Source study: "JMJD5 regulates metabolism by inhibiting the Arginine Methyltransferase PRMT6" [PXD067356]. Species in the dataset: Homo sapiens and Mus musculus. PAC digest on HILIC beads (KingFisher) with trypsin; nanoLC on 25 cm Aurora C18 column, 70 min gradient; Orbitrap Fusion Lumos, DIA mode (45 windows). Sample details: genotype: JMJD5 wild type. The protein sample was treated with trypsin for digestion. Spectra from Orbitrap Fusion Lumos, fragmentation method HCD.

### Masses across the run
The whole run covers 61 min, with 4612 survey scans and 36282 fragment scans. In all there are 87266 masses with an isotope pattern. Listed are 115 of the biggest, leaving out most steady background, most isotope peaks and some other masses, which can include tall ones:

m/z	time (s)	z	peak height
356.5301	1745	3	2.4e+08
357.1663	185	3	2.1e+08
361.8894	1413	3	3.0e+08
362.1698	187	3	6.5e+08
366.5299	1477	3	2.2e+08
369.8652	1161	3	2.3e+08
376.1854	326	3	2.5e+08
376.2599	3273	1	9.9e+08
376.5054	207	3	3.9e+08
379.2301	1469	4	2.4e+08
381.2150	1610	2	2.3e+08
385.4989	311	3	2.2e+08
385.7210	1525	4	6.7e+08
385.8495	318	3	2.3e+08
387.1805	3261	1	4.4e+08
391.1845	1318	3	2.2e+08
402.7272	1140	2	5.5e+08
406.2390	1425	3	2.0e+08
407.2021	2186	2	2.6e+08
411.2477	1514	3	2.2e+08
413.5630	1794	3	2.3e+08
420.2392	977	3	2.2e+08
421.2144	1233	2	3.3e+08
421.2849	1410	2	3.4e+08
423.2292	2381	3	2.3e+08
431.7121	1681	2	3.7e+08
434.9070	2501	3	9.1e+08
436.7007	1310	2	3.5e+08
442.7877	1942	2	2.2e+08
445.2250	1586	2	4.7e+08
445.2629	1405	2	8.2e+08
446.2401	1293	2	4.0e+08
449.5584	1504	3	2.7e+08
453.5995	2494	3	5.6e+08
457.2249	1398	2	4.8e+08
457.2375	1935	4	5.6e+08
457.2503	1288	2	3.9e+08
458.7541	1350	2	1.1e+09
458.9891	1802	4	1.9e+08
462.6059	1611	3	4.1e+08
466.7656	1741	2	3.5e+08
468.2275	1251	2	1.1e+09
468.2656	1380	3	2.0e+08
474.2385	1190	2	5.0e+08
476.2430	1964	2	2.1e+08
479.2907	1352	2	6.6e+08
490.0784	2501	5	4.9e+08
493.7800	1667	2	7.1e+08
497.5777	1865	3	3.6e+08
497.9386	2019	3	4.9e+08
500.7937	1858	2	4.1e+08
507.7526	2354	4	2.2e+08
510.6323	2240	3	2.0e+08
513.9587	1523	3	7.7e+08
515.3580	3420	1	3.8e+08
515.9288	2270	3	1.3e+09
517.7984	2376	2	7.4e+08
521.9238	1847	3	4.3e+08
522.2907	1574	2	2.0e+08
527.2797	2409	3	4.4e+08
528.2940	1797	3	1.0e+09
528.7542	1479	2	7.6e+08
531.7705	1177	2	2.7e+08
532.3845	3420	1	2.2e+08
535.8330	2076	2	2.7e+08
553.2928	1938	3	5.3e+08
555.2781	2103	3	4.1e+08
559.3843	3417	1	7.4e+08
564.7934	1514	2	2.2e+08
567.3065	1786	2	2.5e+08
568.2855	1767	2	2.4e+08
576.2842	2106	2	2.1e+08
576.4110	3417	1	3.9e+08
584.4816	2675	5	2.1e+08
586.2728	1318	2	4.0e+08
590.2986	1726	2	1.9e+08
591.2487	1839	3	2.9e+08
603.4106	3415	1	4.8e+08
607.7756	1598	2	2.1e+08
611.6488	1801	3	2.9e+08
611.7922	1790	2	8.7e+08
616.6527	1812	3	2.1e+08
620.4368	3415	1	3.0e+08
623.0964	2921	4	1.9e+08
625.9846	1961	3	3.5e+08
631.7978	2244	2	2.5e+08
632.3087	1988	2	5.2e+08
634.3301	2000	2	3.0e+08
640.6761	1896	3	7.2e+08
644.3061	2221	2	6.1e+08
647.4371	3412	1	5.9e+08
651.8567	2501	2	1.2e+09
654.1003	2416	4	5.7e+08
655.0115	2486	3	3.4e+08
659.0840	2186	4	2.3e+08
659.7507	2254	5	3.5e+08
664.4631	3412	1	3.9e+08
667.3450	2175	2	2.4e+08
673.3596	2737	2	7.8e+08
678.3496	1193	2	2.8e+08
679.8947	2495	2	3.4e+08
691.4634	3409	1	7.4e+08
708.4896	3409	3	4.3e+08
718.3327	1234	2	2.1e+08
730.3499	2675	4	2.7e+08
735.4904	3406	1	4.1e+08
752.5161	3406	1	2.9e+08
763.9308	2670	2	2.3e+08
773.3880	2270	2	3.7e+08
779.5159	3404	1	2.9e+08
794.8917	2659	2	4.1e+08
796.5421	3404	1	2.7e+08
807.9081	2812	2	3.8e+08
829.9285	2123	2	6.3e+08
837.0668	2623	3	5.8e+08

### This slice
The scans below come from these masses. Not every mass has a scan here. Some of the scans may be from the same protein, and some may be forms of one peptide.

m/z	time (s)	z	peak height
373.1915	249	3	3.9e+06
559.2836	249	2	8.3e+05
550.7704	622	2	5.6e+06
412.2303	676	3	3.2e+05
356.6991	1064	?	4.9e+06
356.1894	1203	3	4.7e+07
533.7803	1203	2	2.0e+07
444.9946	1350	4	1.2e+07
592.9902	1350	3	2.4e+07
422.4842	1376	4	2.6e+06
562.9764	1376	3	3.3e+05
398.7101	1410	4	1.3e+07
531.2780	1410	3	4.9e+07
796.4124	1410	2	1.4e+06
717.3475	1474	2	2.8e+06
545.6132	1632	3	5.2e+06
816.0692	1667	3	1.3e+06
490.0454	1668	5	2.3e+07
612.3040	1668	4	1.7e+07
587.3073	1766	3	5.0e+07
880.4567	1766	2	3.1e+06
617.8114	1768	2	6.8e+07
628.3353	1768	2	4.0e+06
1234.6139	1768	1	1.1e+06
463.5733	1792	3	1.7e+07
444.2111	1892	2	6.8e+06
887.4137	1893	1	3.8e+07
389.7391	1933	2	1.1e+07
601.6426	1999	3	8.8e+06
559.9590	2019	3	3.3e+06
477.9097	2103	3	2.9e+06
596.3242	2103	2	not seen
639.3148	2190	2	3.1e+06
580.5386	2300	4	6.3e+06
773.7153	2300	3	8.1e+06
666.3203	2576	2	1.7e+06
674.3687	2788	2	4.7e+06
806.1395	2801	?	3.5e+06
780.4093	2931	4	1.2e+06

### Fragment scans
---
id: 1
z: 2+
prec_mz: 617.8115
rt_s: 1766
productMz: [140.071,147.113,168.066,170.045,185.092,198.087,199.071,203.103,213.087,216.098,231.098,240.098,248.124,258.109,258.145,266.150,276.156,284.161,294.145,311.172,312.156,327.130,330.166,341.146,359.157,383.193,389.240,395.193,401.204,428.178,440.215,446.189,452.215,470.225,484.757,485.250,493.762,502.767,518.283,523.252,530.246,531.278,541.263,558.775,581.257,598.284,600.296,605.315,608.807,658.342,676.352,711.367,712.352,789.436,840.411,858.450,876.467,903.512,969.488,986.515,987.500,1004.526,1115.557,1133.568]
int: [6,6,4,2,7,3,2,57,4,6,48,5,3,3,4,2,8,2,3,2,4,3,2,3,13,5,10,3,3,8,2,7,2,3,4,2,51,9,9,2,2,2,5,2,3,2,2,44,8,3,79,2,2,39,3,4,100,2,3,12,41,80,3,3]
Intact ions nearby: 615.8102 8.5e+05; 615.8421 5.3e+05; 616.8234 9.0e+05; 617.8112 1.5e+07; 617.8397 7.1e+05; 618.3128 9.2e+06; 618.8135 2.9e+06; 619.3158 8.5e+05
Match: TEQSLASELEK - firm
Source protein: Leucine zipper protein 1 (LUZP1, Q86V48)
Identified fragments: y8 876.467, y9 1004.526, y6 676.352, a2 203.103, y9-H2O++ 493.762, b2 231.098, y5 605.315, y9-NH3 987.500, y7 789.436, b3 359.157, y9-H2O 986.515, y3 389.240, y4 518.283, y9++ 502.767, b4-H2O 428.178, y2 276.156, precursor-H2O++ 608.807, b4 446.189, y1 147.113, internal QS 216.098, b5-H2O 541.263, internal EQ-H2O 240.098, y2-H2O 258.145, y8-H2O 858.450, b2-H2O 213.087, internal EQ 258.109, internal QS-H2O 198.087, y10 1133.568, b3-H2O 341.146, y10-H2O 1115.557, y6-H2O 658.342, internal LASE 401.204, y10-NH3++ 558.775, y6-NH3++ 330.166

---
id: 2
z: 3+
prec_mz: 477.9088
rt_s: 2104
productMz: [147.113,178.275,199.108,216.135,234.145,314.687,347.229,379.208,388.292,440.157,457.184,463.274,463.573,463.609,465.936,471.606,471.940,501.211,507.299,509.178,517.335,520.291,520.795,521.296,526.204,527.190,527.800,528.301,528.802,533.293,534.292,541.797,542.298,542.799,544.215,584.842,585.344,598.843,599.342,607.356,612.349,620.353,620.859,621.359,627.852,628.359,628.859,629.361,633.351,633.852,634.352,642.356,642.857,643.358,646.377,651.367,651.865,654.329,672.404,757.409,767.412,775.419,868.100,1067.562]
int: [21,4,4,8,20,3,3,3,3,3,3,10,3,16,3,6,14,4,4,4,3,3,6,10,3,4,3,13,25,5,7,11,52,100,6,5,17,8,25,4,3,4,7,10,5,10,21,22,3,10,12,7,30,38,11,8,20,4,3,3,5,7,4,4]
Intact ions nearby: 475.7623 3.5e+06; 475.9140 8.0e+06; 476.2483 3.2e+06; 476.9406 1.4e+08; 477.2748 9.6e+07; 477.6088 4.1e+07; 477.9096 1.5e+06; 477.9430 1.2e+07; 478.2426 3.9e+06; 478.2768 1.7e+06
Match: [Carbamyl]-HFESLEEELKK - tentative
Source protein: Leucine zipper protein 1 (LUZP1, Q86V48), if the peptide is right
Identified fragments: y1 147.113, y5 646.377, y6 775.419, b4 544.215, b4-H2O 526.204, y4 517.335, y6-H2O 757.409, b3 457.184, y5-H2O++ 314.687, y3 388.292, y6-H2O++ 379.208

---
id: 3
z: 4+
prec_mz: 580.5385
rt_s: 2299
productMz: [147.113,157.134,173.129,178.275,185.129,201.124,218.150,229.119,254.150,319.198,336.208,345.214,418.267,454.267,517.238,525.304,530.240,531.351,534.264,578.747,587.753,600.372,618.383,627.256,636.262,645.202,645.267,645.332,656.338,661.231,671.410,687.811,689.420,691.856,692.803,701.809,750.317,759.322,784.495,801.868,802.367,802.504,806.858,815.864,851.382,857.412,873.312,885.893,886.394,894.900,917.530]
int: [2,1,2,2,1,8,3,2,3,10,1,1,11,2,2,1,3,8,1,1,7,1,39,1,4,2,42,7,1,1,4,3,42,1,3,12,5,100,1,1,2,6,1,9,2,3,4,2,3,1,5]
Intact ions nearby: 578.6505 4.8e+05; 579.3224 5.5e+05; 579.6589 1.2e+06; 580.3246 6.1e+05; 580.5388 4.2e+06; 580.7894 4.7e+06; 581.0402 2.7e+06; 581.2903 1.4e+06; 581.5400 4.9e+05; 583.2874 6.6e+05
Match: SSGREKPDSDDDLDIASLVTAK - firm
Source protein: Leucine zipper protein 1 (LUZP1, Q86V48)
Identified fragments: b14++ 759.322, b12++ 645.267, y7 689.420, y6 618.383, b13++ 701.809, y4 418.267, y3 319.198, b15++ 815.864, y5 531.351, y2-NH3 201.124, b6 645.332, b11++ 587.753, y8 802.504, b14-H2O++ 750.317, y9 917.530, y7-H2O 671.410, b12-H2O++ 636.262, b10++ 530.240, b13-H2O++ 692.803, b17-NH3++ 886.394, y2 218.150, b8 857.412, internal DL 229.119, b17-H2O++ 885.893, y1 147.113, internal PDSDDD 645.202, b16++ 851.382, b5 517.238, b15-H2O++ 806.858, y7++ 345.214, b11-H2O++ 578.747, y6-H2O 600.372, internal IA 185.129, y8-H2O 784.495, internal IA-CO 157.134, b17++ 894.900, y7-H2O++ 336.208

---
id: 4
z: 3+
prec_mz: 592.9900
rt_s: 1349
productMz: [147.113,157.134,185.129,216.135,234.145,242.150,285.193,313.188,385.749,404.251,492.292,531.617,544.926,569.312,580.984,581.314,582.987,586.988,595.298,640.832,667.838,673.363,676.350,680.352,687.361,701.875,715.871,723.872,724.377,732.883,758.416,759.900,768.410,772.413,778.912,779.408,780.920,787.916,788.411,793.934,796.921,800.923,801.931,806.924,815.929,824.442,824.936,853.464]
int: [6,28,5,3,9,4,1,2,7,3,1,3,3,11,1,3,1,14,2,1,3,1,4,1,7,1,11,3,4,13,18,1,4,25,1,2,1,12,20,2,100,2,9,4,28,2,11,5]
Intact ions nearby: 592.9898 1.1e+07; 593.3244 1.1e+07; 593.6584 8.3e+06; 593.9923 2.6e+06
Match: AIGALASSRRSSSEGLSK - firm
Source protein: Leucine zipper protein 1 (LUZP1, Q86V48)
Identified fragments: y16++ 796.921, b17++ 815.929, a2 157.134, b16++ 772.413, y16-NH3++ 788.411, precursor-H2O+++ 586.988, y16-H2O++ 787.916, b15++ 715.871, y17+++ 569.312, y2 234.145, b14++ 687.361, y1 147.113, b2 185.129, y17++ 853.464, y15++ 768.410, b17-H2O++ 806.924, y13++ 676.350, y14-NH3++ 724.377, b3 242.150, y16+++ 531.617, y2-H2O 216.135, y13-NH3++ 667.838, y4 404.251, b4 313.188, a4 285.193, b10++ 492.292, y15-NH3++ 759.900, y12++ 640.832

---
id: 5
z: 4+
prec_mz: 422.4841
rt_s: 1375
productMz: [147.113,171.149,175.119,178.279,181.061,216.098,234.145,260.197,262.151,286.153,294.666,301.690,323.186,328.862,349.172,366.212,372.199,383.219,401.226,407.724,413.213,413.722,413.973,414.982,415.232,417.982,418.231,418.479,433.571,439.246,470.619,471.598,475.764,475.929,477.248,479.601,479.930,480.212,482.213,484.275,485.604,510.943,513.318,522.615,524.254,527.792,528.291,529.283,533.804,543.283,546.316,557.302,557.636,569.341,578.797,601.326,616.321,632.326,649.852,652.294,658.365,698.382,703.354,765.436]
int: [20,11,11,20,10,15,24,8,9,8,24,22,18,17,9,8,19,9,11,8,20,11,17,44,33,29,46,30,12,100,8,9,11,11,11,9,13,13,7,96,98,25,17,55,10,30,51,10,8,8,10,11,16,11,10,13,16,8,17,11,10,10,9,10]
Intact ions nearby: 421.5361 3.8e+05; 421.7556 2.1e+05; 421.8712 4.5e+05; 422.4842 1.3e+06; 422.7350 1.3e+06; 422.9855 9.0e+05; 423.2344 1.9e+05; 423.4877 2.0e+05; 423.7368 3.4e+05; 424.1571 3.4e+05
Match: SQRPFSPREALRSR - firm
Source protein: Leucine zipper protein 1 (LUZP1, Q86V48)
Identified fragments: y11+++ 439.246, y8-NH3++ 484.275, precursor-NH3++++ 418.231, precursor-NH3++++ isotope 418.479, y9-NH3++ 527.792, precursor-H2O++++ 417.982, y5++ 301.690, b3 372.199, y11-NH3++ 649.852, y8+++ 328.862, b5 616.321, b2 216.098, y10-NH3++ 601.326, y3-NH3 401.226, y1 175.119, b12+++ 475.929, b10++ 578.797, y11++ 658.365, y2 262.151, b6 703.354, internal RE 286.153, y6++ 366.212, b9++ 543.283

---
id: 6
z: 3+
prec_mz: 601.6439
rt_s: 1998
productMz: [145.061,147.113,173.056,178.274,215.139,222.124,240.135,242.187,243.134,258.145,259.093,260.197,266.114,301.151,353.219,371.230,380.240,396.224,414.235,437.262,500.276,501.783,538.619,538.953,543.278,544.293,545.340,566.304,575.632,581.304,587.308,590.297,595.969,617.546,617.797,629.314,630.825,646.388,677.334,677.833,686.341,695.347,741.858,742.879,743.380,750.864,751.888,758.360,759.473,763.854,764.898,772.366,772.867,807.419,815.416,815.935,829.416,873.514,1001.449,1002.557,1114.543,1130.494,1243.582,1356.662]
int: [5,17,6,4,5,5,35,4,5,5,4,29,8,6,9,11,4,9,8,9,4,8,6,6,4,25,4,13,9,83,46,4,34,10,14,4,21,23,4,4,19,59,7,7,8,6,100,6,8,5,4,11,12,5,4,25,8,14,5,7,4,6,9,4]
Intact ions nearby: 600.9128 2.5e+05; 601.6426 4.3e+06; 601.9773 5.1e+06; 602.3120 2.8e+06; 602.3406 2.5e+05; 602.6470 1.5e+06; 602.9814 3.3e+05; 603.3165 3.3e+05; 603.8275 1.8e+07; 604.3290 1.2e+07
Match: [Carbamyl]-EKLEEEENLTRELK - good
Source protein: Leucine zipper protein 1 (LUZP1, Q86V48)
Identified fragments: y12++ 751.888, y11++ 695.347, precursor-NH3+++ 595.969, y2 260.197, y13++ 815.935, y13+++ 544.293, y5 646.388, y10++ 630.825, y11-H2O++ 686.341, y1 147.113, y7 873.514, y9++ 566.304, b12++ isotope 772.867, b12++ 772.366, y3-H2O 371.230, y7++ 437.262, b3-H2O 396.224, y12-NH3++ 743.380, y6 759.473, b3 414.235, y8++ 501.783, y8 1002.557, y12-H2O++ 742.879, b1 173.056, b2 301.151, b12-NH3++ 763.854, y13-NH3++ 807.419, internal LE 243.134, internal LT 215.139, a1 145.061, y4 545.340, b4 543.278, y2-H2O 242.187, internal EE 259.093, y6++ 380.240

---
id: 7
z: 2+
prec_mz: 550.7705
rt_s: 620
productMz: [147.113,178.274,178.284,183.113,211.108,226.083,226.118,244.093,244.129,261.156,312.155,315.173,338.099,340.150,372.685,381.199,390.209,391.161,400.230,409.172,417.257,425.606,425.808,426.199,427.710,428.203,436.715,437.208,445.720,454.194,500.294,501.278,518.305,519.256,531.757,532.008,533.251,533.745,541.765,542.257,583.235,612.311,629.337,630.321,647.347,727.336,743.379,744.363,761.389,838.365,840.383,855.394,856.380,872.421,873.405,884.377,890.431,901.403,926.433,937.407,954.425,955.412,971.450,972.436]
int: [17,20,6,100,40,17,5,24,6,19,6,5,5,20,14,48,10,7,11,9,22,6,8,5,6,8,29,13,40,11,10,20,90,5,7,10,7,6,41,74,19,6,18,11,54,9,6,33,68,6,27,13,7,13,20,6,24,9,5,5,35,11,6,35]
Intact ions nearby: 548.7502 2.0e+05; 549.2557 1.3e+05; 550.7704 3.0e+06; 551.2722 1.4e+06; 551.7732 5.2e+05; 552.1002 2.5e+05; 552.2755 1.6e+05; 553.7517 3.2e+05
Match: [Gln->pyro-Glu]-QVENETRNK - firm
Source protein: Leucine zipper protein 1 (LUZP1, Q86V48)
Identified fragments: a2 183.113, y4 518.305, precursor-NH3++ 542.257, y6 761.389, y5 647.347, y6++ 381.199, precursor-H2O++ 541.765, b2 211.108, y7++ 445.720, b8 954.425, y6-NH3 744.363, y7-H2O++ 436.715, b7 840.383, internal EN 244.093, y7 890.431, y3 417.257, y4-NH3 501.278, b3 340.150, y7-NH3 873.405, b5 583.235, y2 261.156, y5-H2O 629.337, y1 147.113, internal EN-H2O 226.083, y6-NH3++ 372.685, y7-H2O 872.421, y7-NH3++ 437.208, y3-NH3 400.230, y5-NH3 630.321, b4 454.194, y4-H2O 500.294, a3 312.155, y2-NH3 244.129, y6-H2O 743.379, b8-NH3 937.407, a4 426.199, a8 926.433, y5-H2O++ 315.173

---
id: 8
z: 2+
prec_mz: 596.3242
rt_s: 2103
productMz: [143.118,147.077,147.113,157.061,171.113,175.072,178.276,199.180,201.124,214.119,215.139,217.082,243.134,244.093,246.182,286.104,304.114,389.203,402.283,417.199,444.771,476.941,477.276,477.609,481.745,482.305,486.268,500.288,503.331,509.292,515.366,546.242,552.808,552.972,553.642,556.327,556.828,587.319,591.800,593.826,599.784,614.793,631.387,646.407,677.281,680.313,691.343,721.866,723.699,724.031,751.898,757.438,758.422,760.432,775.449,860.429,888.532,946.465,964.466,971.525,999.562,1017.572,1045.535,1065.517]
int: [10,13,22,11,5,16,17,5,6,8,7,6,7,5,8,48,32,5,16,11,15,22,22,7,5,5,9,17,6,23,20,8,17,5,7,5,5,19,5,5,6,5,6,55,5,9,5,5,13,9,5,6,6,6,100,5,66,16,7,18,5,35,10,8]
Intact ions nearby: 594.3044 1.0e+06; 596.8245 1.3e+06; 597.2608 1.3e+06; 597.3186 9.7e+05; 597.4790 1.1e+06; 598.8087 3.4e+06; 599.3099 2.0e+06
Match: SSELEMLRVK - firm
Source protein: Leucine zipper protein 1 (LUZP1, Q86V48)
Identified fragments: y6 775.449, y7 888.532, y5 646.407, b3-H2O 286.104, y8 1017.572, b3 304.114, y8++ 509.292, y1 147.113, y4 515.366, precursor-H2O++ 587.319, y9++ 552.808, y8-H2O++ 500.288, y3 402.283, b8 946.465, b2 175.072, y7++ 444.771, a2 147.077, b2-H2O 157.061, b4 417.199, b9 1045.535, y2 246.182, b5 546.242, internal EL 243.134, internal EL-CO 215.139, y6-NH3 758.422, internal SE 217.082, y6-H2O 757.438, a4 389.203, y8-H2O 999.562, b6 677.281

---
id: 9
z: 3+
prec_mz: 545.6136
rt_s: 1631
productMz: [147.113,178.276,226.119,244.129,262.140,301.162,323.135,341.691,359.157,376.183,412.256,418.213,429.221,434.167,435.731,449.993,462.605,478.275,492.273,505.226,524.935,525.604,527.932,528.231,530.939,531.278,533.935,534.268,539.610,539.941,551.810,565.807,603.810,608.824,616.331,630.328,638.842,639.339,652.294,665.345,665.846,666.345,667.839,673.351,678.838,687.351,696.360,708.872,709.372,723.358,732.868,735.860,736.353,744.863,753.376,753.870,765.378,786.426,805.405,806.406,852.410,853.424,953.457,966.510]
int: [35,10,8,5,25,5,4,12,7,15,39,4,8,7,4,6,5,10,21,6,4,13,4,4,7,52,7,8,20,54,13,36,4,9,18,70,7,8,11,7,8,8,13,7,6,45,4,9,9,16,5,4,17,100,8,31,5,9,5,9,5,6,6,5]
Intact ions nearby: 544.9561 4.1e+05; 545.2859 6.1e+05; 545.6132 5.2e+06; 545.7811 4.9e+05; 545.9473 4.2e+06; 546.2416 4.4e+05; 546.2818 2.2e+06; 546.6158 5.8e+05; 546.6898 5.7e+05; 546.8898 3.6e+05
Match: [Carbamyl]-TRGAPRTSLFENDK - fair
Source protein: Leucine zipper protein 1 (LUZP1, Q86V48), if the peptide is right
Identified fragments: b13++ 744.863, b11++ 630.328, precursor-NH3+++ 539.941, b12++ 687.351, b10++ 565.807, y1 147.113, y2 262.140, b9++ 492.273, precursor-H2O+++ 539.610, b13-NH3++ 736.353, y3 376.183, y12++ 667.839, b6++ 341.691, y5 652.294, b4 429.221, internal GAP 226.119, b6-NH3 665.345, y3-NH3 359.157, y4 505.226, b8-NH3 853.424, b12-NH3++ 678.838, y8 953.457, y2-H2O 244.129, b9-NH3 966.510, y6 765.378, b2 301.162, y7 852.410, y10++ 603.810, b13-H2O++ 735.860, b8++ 435.731

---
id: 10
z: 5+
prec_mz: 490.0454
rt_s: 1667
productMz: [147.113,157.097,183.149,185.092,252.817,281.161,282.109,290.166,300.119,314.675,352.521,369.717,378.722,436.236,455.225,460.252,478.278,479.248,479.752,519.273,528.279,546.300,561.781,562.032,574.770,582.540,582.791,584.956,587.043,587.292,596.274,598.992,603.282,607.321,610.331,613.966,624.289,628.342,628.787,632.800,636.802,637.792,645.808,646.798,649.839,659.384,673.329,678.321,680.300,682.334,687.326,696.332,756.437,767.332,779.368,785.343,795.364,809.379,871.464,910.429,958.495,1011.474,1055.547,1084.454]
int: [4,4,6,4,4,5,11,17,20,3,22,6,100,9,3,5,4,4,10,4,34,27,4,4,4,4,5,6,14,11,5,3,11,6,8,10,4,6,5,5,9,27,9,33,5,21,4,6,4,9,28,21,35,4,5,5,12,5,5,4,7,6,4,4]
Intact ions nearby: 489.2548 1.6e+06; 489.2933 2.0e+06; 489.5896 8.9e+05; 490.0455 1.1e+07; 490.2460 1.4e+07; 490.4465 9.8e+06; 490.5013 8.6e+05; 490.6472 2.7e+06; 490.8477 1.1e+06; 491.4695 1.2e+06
Match: TTRTFSDTTHGSVPSDPLGRADK - firm
Source protein: Leucine zipper protein 1 (LUZP1, Q86V48)
Identified fragments: y7++ 378.722, y7 756.437, y10++ 528.279, b12++ 646.798, b13-H2O++ 687.326, b12-H2O++ 637.792, y5 546.300, y10+++ 352.521, b13++ 696.332, y6 659.384, internal PSD 300.119, b11++ 603.282, internal PSD-H2O 282.109, y9++ 479.752, y18+++ 613.966, y8++ 436.236, internal PLGRAD 610.331, y9 958.495, y7-H2O++ 369.717, y17+++ 584.956, b9 1011.474, b5 607.321, y13++ 649.839, y8 871.464, b7 809.379, b15-H2O++ 779.368, b4 460.252, b10++ 574.770, y1 147.113, y10 1055.547, y7+++ 252.817, y14+++ 479.248, b2-H2O 185.092, b8 910.429, y10-H2O++ 519.273

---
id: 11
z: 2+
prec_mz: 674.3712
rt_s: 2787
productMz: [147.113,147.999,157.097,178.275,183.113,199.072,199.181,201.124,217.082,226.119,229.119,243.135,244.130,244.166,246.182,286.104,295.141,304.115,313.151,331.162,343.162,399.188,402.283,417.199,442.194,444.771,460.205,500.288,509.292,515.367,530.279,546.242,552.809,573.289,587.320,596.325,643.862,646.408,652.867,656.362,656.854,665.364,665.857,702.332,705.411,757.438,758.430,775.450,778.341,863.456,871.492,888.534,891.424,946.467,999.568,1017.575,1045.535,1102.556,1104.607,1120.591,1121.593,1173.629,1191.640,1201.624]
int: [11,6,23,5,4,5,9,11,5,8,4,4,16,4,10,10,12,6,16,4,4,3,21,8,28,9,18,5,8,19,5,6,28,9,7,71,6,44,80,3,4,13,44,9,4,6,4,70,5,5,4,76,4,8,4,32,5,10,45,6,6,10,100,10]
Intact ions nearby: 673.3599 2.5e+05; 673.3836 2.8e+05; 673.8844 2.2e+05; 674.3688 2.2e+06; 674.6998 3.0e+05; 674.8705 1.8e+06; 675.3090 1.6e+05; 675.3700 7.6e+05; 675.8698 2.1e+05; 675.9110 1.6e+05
Relative to scan 8, the neutral mass is about 156.09 Da heavier. The peaks in common include scan 8's y4, y5, y6, y7, y7++, y8, y8++ and y9++. Shifted by that mass: that scan's b2 to 331.162 (b3 here), b3 to 460.205 (b4 here), b4 to 573.289 (b5 here), b5 to 702.332 (b6 here), b8 to 1102.556 (b9 here).
Match: [Carbamyl]-ISSELEMLRVK - good
Source protein: Leucine zipper protein 1 (LUZP1, Q86V48)
Identified fragments: y10 1191.640, y7 888.534, y10++ 596.325, y6 775.450, y9 1104.607, precursor-NH3++ 665.857, y5 646.408, y8 1017.575, b4-H2O 442.194, y9++ 552.809, b1 157.097, y3 402.283, y4 515.367, b4 460.205, b2 244.130, b3-H2O 313.151, precursor-H2O++ 665.364, y1 147.113, y10-H2O 1173.629, y2 246.182, b9 1102.556, internal SSE-H2O 286.104, b10 1201.624, y7++ 444.771, b6 702.332, b5 573.289, b2-H2O 226.119, y8++ 509.292, internal SSEL 417.199, y10-H2O++ 587.320, internal SSE 304.115, y6-H2O 757.438, y8-H2O++ 500.288, internal SE-H2O 199.072, internal SE 217.082, internal EMLR 530.279, b3 331.162, y8-H2O 999.568, y6-NH3 758.430, internal EL 243.135

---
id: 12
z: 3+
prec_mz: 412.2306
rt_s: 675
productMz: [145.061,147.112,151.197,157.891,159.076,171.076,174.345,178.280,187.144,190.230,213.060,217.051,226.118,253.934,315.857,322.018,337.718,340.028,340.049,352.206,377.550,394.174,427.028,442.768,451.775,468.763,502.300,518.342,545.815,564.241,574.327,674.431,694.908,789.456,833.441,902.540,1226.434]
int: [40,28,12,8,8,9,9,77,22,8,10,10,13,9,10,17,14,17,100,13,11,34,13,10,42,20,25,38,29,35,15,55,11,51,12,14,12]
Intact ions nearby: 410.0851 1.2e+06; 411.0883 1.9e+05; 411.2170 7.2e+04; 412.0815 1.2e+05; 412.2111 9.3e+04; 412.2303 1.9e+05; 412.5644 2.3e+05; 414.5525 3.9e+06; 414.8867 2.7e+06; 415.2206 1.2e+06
Match: SGSTLDGVSRKK - firm
Source protein: Kanadaptin (SLC4A1AP, Q9BWU0)
Identified fragments: y6 674.431, y7 789.456, y8++ 451.775, b2 145.061, y4 518.342, y10++ 545.815, y1 147.112, y9++ 502.300, y11++ 574.327, y8 902.540, y6++ 337.718, y8-H2O++ 442.768

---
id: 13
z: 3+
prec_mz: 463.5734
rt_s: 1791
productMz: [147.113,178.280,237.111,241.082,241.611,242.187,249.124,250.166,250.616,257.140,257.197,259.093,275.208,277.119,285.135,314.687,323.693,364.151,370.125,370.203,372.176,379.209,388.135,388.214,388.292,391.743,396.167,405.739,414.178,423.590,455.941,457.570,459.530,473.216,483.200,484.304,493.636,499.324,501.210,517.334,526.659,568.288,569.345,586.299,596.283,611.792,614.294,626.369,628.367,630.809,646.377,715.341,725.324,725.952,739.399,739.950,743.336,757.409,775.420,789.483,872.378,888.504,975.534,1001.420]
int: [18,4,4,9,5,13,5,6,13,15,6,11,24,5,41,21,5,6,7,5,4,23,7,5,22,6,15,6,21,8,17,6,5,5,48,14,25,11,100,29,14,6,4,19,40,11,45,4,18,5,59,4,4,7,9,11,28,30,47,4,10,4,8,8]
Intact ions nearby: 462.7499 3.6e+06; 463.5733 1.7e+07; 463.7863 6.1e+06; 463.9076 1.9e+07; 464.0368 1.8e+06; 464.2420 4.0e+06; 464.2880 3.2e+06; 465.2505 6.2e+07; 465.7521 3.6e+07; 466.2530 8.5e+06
Match: HFESLEEELKK - firm
Source protein: Leucine zipper protein 1 (LUZP1, Q86V48)
Identified fragments: b4 501.210, y5 646.377, b4-H2O 483.200, y6 775.420, b5 614.294, b2 285.135, b5-H2O 596.283, y6-H2O 757.409, y4 517.334, b6 743.336, y2 275.208, y6-H2O++ 379.209, y3 388.292, b3 414.178, y5-H2O++ 314.687, a5 586.299, y5-H2O 628.367, y1 147.113, b3-H2O 396.167, a2 257.140, internal LK 242.187, internal EE 259.093, y4-H2O 499.324, b7 872.378, internal EE-H2O 241.082, b8 1001.420, y8 975.534, internal EEE 388.135, internal EEE-H2O 370.125, precursor-H2O+++ 457.570, y4-H2O++ 250.166, internal FES 364.151, y2-H2O 257.197, internal FE-CO 249.124, y6++ 388.214, internal FE 277.119, a4 473.216, y5++ 323.693, b6++ 372.176, b6-H2O 725.324, y7 888.504, a6 715.341

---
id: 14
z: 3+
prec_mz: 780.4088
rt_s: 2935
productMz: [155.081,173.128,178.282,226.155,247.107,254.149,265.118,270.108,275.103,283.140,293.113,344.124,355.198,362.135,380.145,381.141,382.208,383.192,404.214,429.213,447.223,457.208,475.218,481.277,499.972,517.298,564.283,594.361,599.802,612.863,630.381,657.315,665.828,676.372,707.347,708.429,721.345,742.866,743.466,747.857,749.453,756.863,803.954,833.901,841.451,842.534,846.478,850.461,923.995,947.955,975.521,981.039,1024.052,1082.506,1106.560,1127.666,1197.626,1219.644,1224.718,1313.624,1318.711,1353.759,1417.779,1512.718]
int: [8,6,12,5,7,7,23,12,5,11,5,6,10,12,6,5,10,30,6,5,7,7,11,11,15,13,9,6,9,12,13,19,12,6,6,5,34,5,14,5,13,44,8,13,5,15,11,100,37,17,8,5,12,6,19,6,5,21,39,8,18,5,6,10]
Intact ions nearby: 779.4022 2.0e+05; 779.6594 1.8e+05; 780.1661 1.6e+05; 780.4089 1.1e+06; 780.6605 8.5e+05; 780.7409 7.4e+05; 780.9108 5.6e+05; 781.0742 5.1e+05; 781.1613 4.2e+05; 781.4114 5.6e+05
Match: EYSLFPGQVVIMEGINTTGRK - firm
Source protein: DNA polymerase alpha subunit B (POLA2, Q14181)
Identified fragments: y16++ 850.461, y17++ 923.995, a2 265.118, y11 1219.644, y10 1106.560, y12 1318.711, y19++ 1024.052, b3-H2O 362.135, b4-H2O 475.218, internal PGQ 283.140, internal PGQVV 481.277, y8 846.478, internal PGQV 382.208, y9 975.521, b3 380.145, internal PGQVVI 594.361, y13 1417.779, y6 676.372, b2 293.113, b2-H2O 275.103, y16-H2O++ 841.451
Another precursor seems to contribute: HGQRITFTGEADQAPGVEPGDIVLLLQEK/4 at m/z 780.41, with y3 404.214, y4 517.298, y5 630.381, y6 743.466, y7 842.534, y10 1127.666, y11 1224.718, b12 1313.624, y12 1353.759, b14 1512.718

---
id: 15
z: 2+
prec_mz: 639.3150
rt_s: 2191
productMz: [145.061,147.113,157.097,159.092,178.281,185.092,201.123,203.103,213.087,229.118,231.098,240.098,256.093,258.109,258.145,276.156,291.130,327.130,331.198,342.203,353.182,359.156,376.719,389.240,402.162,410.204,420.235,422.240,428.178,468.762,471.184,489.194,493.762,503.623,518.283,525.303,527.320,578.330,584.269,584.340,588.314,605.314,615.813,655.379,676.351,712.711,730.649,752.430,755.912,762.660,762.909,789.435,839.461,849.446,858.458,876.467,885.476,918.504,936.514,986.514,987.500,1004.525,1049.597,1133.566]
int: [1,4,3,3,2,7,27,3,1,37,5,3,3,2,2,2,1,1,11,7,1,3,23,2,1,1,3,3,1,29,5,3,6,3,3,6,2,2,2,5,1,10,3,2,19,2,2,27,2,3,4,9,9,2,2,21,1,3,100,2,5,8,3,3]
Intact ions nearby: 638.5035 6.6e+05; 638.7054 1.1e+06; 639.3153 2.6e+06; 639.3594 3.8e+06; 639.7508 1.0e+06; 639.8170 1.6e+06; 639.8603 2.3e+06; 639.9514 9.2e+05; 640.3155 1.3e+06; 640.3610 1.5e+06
Compared with scan 1, the neutral mass is about 43.01 Da heavier. Shared peaks include scan 1's y3, y4, y5, y6, y7, y8, y9 and y10. Shifted by that mass: scan 1's b3 to 402.162, b4 to 489.194.
Match: [Carbamyl]-TEQSLASELEK - good
Source protein: Leucine zipper protein 1 (LUZP1, Q86V48)
Identified fragments: y8 876.467, y6 676.351, y5 605.314, y7 789.435, y9 1004.525, y9-H2O++ 493.762, b4-H2O 471.184, y9-NH3 987.500, y1 147.113, b2-H2O 256.093, y10 1133.566, y4 518.283, b4 489.194, y3 389.240, y2 276.156, y2-H2O 258.145, b5-H2O 584.269, y9-H2O 986.514, y8-H2O 858.458, b1 145.061, b3 402.162

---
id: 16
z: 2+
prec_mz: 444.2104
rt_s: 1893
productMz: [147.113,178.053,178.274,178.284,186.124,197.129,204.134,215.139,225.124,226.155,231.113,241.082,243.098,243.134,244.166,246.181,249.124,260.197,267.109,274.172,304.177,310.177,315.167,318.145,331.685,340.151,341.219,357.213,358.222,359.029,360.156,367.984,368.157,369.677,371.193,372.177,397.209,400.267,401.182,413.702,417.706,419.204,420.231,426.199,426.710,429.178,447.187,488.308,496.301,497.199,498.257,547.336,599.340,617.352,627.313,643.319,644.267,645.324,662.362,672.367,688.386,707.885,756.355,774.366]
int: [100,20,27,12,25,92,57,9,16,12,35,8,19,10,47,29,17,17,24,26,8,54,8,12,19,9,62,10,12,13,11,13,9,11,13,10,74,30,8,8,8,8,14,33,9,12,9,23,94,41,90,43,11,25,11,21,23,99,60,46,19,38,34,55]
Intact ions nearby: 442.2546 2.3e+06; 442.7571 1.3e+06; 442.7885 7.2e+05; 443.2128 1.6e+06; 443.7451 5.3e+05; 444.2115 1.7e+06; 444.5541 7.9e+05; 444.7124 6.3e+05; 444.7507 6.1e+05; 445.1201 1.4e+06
Match: [Acetyl]-AEFTSYK - firm
Source protein: Leucine zipper protein 1 (LUZP1, Q86V48)
Identified fragments: y1 147.113, y5 645.324, y4 498.257, y3 397.209, y6 774.366, y2 310.177, y6-H2O 756.355, b2 243.098, y5-H2O 627.313

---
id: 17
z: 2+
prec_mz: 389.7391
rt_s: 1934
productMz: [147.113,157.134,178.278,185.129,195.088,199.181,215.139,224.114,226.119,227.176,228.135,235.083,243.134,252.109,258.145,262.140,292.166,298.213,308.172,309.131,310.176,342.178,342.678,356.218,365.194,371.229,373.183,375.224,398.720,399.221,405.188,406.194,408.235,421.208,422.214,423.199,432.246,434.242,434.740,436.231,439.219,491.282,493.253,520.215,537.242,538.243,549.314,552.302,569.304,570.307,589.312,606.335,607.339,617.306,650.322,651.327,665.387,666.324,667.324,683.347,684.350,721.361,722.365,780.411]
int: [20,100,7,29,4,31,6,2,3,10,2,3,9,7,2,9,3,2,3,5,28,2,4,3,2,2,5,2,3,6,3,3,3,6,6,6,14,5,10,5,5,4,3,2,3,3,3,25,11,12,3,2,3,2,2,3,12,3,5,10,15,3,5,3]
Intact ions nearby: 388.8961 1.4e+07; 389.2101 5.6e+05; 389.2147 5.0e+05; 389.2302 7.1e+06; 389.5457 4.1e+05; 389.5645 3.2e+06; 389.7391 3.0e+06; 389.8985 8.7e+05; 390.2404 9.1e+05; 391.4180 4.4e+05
Match: not identified
Some peaks fit a peptide that may have been co-isolated: ALLALNHGLDK/3 at m/z 388.90, with y1 147.113, b2 185.129, y2 262.140, b3 298.213, y3 375.224, y4 432.246, y5 569.304, y6 683.347

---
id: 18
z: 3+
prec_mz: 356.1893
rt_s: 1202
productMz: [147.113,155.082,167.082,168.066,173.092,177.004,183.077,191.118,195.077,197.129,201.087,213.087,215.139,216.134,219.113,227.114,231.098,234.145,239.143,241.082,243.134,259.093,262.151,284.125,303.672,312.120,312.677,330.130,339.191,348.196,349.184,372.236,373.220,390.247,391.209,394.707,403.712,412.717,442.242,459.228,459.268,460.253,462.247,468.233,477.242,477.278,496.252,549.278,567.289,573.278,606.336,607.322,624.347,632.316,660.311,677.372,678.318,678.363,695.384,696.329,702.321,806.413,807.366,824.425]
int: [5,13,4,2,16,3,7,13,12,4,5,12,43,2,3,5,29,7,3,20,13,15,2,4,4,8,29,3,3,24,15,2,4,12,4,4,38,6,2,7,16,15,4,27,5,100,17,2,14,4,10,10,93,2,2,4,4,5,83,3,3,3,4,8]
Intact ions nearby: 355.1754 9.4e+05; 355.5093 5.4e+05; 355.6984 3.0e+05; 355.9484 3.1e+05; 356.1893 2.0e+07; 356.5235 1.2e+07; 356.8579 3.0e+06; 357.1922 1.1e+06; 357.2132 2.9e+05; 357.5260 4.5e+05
Match: LEEAFSRSK - firm
Source protein: Leucine zipper protein 1 (LUZP1, Q86V48) (or a close relative)
Identified fragments: y4 477.278, y5 624.347, y6 695.384, a2 215.139, y7-H2O++ 403.712, y5++ 312.677, internal EE-CO 231.098, y8-H2O++ 468.233, y6++ 348.196, internal EE-H2O 241.082, internal EA-CO 173.092, y4-H2O 459.268, y4-NH3 460.253, internal EE 259.093, internal AF-CO 191.118, b2 243.134, y3 390.247, y5-NH3 607.322, y5-H2O 606.336, y7 824.425, internal EEA-H2O 312.120, y2 234.145, internal EA-H2O 183.077, y7++ 412.717, internal EA 201.087, y6-NH3 678.363, y8++ 477.242, y1 147.113, y6-H2O 677.372, internal FSR 391.209, internal AFSR 462.247, y5-H2O++ 303.672, y3-NH3 373.220, y7-H2O 806.413, y4++ 239.143, internal EEA 330.130, y6-H2O++ 339.191, internal AF 219.113, y3-H2O 372.236, y2-H2O 216.134

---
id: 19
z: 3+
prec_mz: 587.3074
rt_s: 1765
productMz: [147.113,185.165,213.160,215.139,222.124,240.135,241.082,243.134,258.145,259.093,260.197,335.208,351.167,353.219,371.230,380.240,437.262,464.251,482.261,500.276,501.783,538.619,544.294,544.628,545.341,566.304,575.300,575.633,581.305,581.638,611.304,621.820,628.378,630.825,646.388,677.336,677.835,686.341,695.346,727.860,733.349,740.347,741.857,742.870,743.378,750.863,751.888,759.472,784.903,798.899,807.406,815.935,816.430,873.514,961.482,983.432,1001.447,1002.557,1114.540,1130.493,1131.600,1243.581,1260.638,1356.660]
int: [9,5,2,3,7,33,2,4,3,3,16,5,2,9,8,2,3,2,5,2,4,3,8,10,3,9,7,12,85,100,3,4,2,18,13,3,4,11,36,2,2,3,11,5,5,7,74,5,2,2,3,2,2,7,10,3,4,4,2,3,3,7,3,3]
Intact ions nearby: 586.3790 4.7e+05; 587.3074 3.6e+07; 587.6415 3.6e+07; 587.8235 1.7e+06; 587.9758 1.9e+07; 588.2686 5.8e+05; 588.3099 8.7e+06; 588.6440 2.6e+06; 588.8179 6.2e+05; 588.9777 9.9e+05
Relative to scan 6, this peptide measures about 43.01 Da lighter. Shared peaks include that scan's y8, y8++, y9++, y10++, y11++, y12++, y13++ and y13+++. Moved by the same mass, divided by the ion's charge: scan 6's b2 to 258.145, b3 to 371.230, b4 to 500.276, b12++ to 750.863.
Match: EKLEEEENLTRELK - firm
Source protein: Leucine zipper protein 1 (LUZP1, Q86V48)
Identified fragments: precursor-NH3+++ 581.638, precursor-H2O+++ 581.305, y12++ 751.888, y11++ 695.346, b2-H2O 240.135, y10++ 630.825, y2 260.197, y5 646.388, b11++ 686.341, b12-H2O++ 741.857, y13+++ isotope 544.628, y9++ 566.304, b3-H2O 353.219, y1 147.113, y13+++ 544.294, b3 371.230, y7 873.514, b12++ 750.863, y12-NH3++ 743.378, y6 759.472, b4-H2O 482.261, b8 1001.447, internal LE 243.134, y8++ 501.783, y10-H2O++ 621.820, y8 1002.557, b11-NH3++ 677.835, y7++ 437.262, internal LT 215.139, b2 258.145, b11-H2O++ 677.336, b8-H2O 983.432, b5-H2O 611.304, y10 1260.638, internal EE 259.093, b13++ 807.406, b6-H2O 740.347, y4 545.341, y9 1131.600, y13++ isotope 816.430, internal EE-H2O 241.082, y5-H2O 628.378, y6++ 380.240, b4 500.276, y13++ 815.935

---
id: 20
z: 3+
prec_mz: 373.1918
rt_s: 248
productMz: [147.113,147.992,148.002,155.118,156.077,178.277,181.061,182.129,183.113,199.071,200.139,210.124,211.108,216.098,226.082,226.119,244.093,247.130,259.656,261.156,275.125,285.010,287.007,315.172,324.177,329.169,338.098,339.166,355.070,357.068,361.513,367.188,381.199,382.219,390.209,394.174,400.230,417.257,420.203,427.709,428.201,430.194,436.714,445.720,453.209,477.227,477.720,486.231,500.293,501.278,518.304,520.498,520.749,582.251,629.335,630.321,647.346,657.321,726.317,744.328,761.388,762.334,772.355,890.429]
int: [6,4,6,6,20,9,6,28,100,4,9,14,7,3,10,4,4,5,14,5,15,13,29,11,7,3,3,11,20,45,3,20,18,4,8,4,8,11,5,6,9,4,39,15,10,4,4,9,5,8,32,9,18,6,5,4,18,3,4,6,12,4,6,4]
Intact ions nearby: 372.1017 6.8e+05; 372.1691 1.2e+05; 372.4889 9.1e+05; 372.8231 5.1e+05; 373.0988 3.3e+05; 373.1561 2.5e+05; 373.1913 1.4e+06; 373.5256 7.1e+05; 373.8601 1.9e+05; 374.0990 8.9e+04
Against scan 7, the neutral mass is about 17.03 Da heavier. Recurring here: that scan's y2, y3, y4, y5, y6, y6++, y7 and y7++.
Match: QVENETRNK - firm
Source protein: Leucine zipper protein 1 (LUZP1, Q86V48)
Identified fragments: y7-H2O++ 436.714, y4 518.304, precursor-H2O+++ 367.188, y5 647.346, y6++ 381.199, y7++ 445.720, y4++ 259.656, b2-H2O 210.124, y6 761.388, b3-H2O 339.166, y5-H2O++ 315.172, y3 417.257, b4-H2O 453.209, internal EN-H2O 226.082, b8++ 486.231, a2 200.139, y4-NH3 501.278, y3-NH3 400.230, b2-NH3 211.108, y5++ 324.177, y1 147.113, b5-H2O 582.251, b7-H2O++ 420.203, y5-H2O 629.335, y2 261.156, y4-H2O 500.293, internal EN 244.093, y5-NH3 630.321, b8-NH3++ 477.720, b8-H2O++ 477.227, y7 890.429, internal EN-CO 216.098

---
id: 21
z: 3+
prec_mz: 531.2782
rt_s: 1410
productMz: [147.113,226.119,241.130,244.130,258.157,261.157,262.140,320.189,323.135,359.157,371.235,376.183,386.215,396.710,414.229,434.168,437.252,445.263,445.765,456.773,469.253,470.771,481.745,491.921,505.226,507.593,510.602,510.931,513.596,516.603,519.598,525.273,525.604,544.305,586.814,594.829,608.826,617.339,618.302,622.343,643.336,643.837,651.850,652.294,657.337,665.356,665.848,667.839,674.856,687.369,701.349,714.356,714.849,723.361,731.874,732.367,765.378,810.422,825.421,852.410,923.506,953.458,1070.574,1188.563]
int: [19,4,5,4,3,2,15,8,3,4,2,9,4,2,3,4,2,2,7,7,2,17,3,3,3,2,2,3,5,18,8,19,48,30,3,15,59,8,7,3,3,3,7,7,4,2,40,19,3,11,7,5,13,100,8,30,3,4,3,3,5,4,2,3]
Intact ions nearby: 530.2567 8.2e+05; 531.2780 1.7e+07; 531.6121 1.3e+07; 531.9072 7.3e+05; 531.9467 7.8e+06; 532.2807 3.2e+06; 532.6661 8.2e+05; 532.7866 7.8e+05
Match: TRGAPRTSLFENDK - firm
Source protein: Leucine zipper protein 1 (LUZP1, Q86V48)
Identified fragments: b13++ 723.361, b11++ 608.826, precursor-NH3+++ 525.604, b12++ 665.848, b10++ 544.305, y12++ 667.839, precursor-H2O+++ 525.273, y1 147.113, b9++ 470.771, y2 262.140, b13-NH3++ 714.849, y3 376.183, b6++ 320.189, y5 652.294, b9-NH3 923.506, b13-H2O++ 714.356, b2-NH3 241.130, internal GAP 226.119, y8 953.458, b12-NH3++ 657.337, b4 386.215, b8-NH3 810.422, y3-NH3 359.157, y2-H2O 244.130, y7 852.410, y6 765.378, y4 505.226, b6-NH3 622.343, b8++ 414.229, b2 258.157, b10-NH3 1070.574

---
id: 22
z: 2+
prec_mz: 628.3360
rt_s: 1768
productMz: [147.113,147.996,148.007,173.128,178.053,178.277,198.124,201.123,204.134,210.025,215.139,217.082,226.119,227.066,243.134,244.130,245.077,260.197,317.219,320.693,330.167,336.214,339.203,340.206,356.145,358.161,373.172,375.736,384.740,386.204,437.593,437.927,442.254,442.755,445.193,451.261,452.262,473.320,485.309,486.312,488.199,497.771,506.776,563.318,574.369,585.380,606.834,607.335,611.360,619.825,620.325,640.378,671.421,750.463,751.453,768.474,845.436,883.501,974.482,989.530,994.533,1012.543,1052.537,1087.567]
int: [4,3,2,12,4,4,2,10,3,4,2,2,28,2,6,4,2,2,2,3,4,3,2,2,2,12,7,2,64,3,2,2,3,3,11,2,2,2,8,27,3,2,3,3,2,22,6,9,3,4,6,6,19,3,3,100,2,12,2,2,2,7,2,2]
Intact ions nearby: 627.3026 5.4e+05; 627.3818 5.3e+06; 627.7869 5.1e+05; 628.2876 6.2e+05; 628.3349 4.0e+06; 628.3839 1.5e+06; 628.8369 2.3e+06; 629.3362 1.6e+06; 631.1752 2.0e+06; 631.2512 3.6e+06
Match: [Carbamyl]-SLEDPPTRIGK - good
Source protein: Leucine zipper protein 1 (LUZP1, Q86V48)
Identified fragments: y7 768.474, y7++ 384.740, b2-H2O 226.119, y6 671.421, y8 883.501, internal LED 358.161, y9 1012.543, b3 373.172, precursor-NH3++ isotope 620.325, internal LE 243.134, y1 147.113, precursor-NH3++ 619.825, b2 244.130, y2 204.134, y7-NH3 751.453, y6++ 336.214, y9++ 506.776, y8++ isotope 442.755, y8++ 442.254, y10++ 563.318, b4 488.199, y7-H2O 750.463, internal ED 245.077, y9-H2O++ 497.771, y4 473.320, y3 317.219, y9-H2O 994.533, internal PPTR 452.262, y7-H2O++ 375.736, internal LE-CO 215.139, internal ED-H2O 227.066, y5 574.369, b9 1052.537, internal ED-CO 217.082

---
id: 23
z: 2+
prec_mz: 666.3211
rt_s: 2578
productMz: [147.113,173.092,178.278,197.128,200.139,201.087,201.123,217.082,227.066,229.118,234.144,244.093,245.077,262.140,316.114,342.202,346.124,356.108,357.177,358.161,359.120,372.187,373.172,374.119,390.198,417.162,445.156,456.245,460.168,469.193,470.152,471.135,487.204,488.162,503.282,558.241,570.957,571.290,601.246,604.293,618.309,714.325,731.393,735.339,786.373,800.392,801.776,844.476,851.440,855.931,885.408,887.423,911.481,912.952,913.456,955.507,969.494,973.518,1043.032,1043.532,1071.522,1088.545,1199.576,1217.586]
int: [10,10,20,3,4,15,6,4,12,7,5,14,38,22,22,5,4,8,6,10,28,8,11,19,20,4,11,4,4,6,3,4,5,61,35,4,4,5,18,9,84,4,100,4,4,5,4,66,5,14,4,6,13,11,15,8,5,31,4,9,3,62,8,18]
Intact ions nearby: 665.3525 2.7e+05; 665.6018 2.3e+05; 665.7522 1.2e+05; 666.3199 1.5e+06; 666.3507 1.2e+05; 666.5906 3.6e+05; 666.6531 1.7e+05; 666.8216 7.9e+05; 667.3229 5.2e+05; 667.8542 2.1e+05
Match: [Carbamyl]-AEDELLDLQDK - fair
Source protein: Leucine zipper protein 1 (LUZP1, Q86V48), if the peptide is right
Identified fragments: y6 731.393, y5 618.309, y7 844.476, y9 1088.545, b4 488.162, internal ED 245.077, y4 503.282, y8 973.518, b3 359.120, y2 262.140, y3 390.198, internal EDE 374.119, y10 1217.586, b5 601.246, b2 244.093, internal ED-H2O 227.066, y3-NH3 373.172, internal DEL 358.161, y1 147.113, y8-H2O 955.507, y10-H2O 1199.576, internal EDE-H2O 356.108, y3-H2O 372.187, internal LD 229.118, internal LD-CO 201.123, internal DLQ 357.177, internal LLD 342.202, internal EDEL 487.204, a4 460.168, internal ED-CO 217.082, b6 714.325, b4-H2O 470.152, y9-NH3 1071.522

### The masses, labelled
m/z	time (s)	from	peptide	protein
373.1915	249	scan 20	QVENETRNK	LUZP1
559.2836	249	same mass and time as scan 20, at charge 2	QVENETRNK	LUZP1
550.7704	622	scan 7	[Gln->pyro-Glu]-QVENETRNK	LUZP1
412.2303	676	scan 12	SGSTLDGVSRKK	SLC4A1AP
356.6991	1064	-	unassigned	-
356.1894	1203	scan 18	LEEAFSRSK	LUZP1 (or a close relative)
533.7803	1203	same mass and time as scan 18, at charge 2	LEEAFSRSK	LUZP1 (or a close relative)
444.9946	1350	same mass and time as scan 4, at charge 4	AIGALASSRRSSSEGLSK	LUZP1
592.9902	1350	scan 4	AIGALASSRRSSSEGLSK	LUZP1
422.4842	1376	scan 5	SQRPFSPREALRSR	LUZP1
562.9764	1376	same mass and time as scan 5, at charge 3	SQRPFSPREALRSR	LUZP1
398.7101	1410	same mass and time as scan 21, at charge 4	TRGAPRTSLFENDK	LUZP1
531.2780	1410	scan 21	TRGAPRTSLFENDK	LUZP1
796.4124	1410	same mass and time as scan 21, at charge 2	TRGAPRTSLFENDK	LUZP1
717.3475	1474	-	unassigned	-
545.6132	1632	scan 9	[Carbamyl]-TRGAPRTSLFENDK (uncertain)	LUZP1, if the peptide is right
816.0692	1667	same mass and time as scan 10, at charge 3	TTRTFSDTTHGSVPSDPLGRADK	LUZP1
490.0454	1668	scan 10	TTRTFSDTTHGSVPSDPLGRADK	LUZP1
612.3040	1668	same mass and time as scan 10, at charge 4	TTRTFSDTTHGSVPSDPLGRADK	LUZP1
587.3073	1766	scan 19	EKLEEEENLTRELK	LUZP1
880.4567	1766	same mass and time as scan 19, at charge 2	EKLEEEENLTRELK	LUZP1
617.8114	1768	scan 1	TEQSLASELEK	LUZP1
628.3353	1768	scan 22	[Carbamyl]-SLEDPPTRIGK	LUZP1
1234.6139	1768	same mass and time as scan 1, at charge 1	TEQSLASELEK	LUZP1
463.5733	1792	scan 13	HFESLEEELKK	LUZP1
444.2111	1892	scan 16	[Acetyl]-AEFTSYK	LUZP1
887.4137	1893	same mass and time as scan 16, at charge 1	[Acetyl]-AEFTSYK	LUZP1
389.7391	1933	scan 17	unassigned	-
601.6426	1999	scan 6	[Carbamyl]-EKLEEEENLTRELK	LUZP1
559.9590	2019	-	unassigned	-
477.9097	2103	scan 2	[Carbamyl]-HFESLEEELKK (only a guess)	LUZP1, if the peptide is right
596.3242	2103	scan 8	SSELEMLRVK	LUZP1
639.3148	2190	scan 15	[Carbamyl]-TEQSLASELEK	LUZP1
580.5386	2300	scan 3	SSGREKPDSDDDLDIASLVTAK	LUZP1
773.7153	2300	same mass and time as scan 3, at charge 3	SSGREKPDSDDDLDIASLVTAK	LUZP1
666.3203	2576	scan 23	[Carbamyl]-AEDELLDLQDK (uncertain)	LUZP1, if the peptide is right
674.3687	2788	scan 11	[Carbamyl]-ISSELEMLRVK	LUZP1
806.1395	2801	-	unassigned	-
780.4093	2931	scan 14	EYSLFPGQVVIMEGINTTGRK	POLA2

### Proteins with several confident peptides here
- Scans 1, 3, 4, 5, 6, 7, 8, 10, 11, 13, 15, 16, 18, 19, 20, 21 and 22: 14 peptides of Leucine zipper protein 1 (LUZP1, Q86V48). These scans cover residues 2-8, 94-107, 123-131, 151-161, 175-185, 266-274, 304-314, 507-529, 563-580, 651-672, 696-709, 740-753 and 932-942 of its 1076 residues. 1 of the peptides could also come from a close relative. Scans 2, 9 and 23 may belong here too.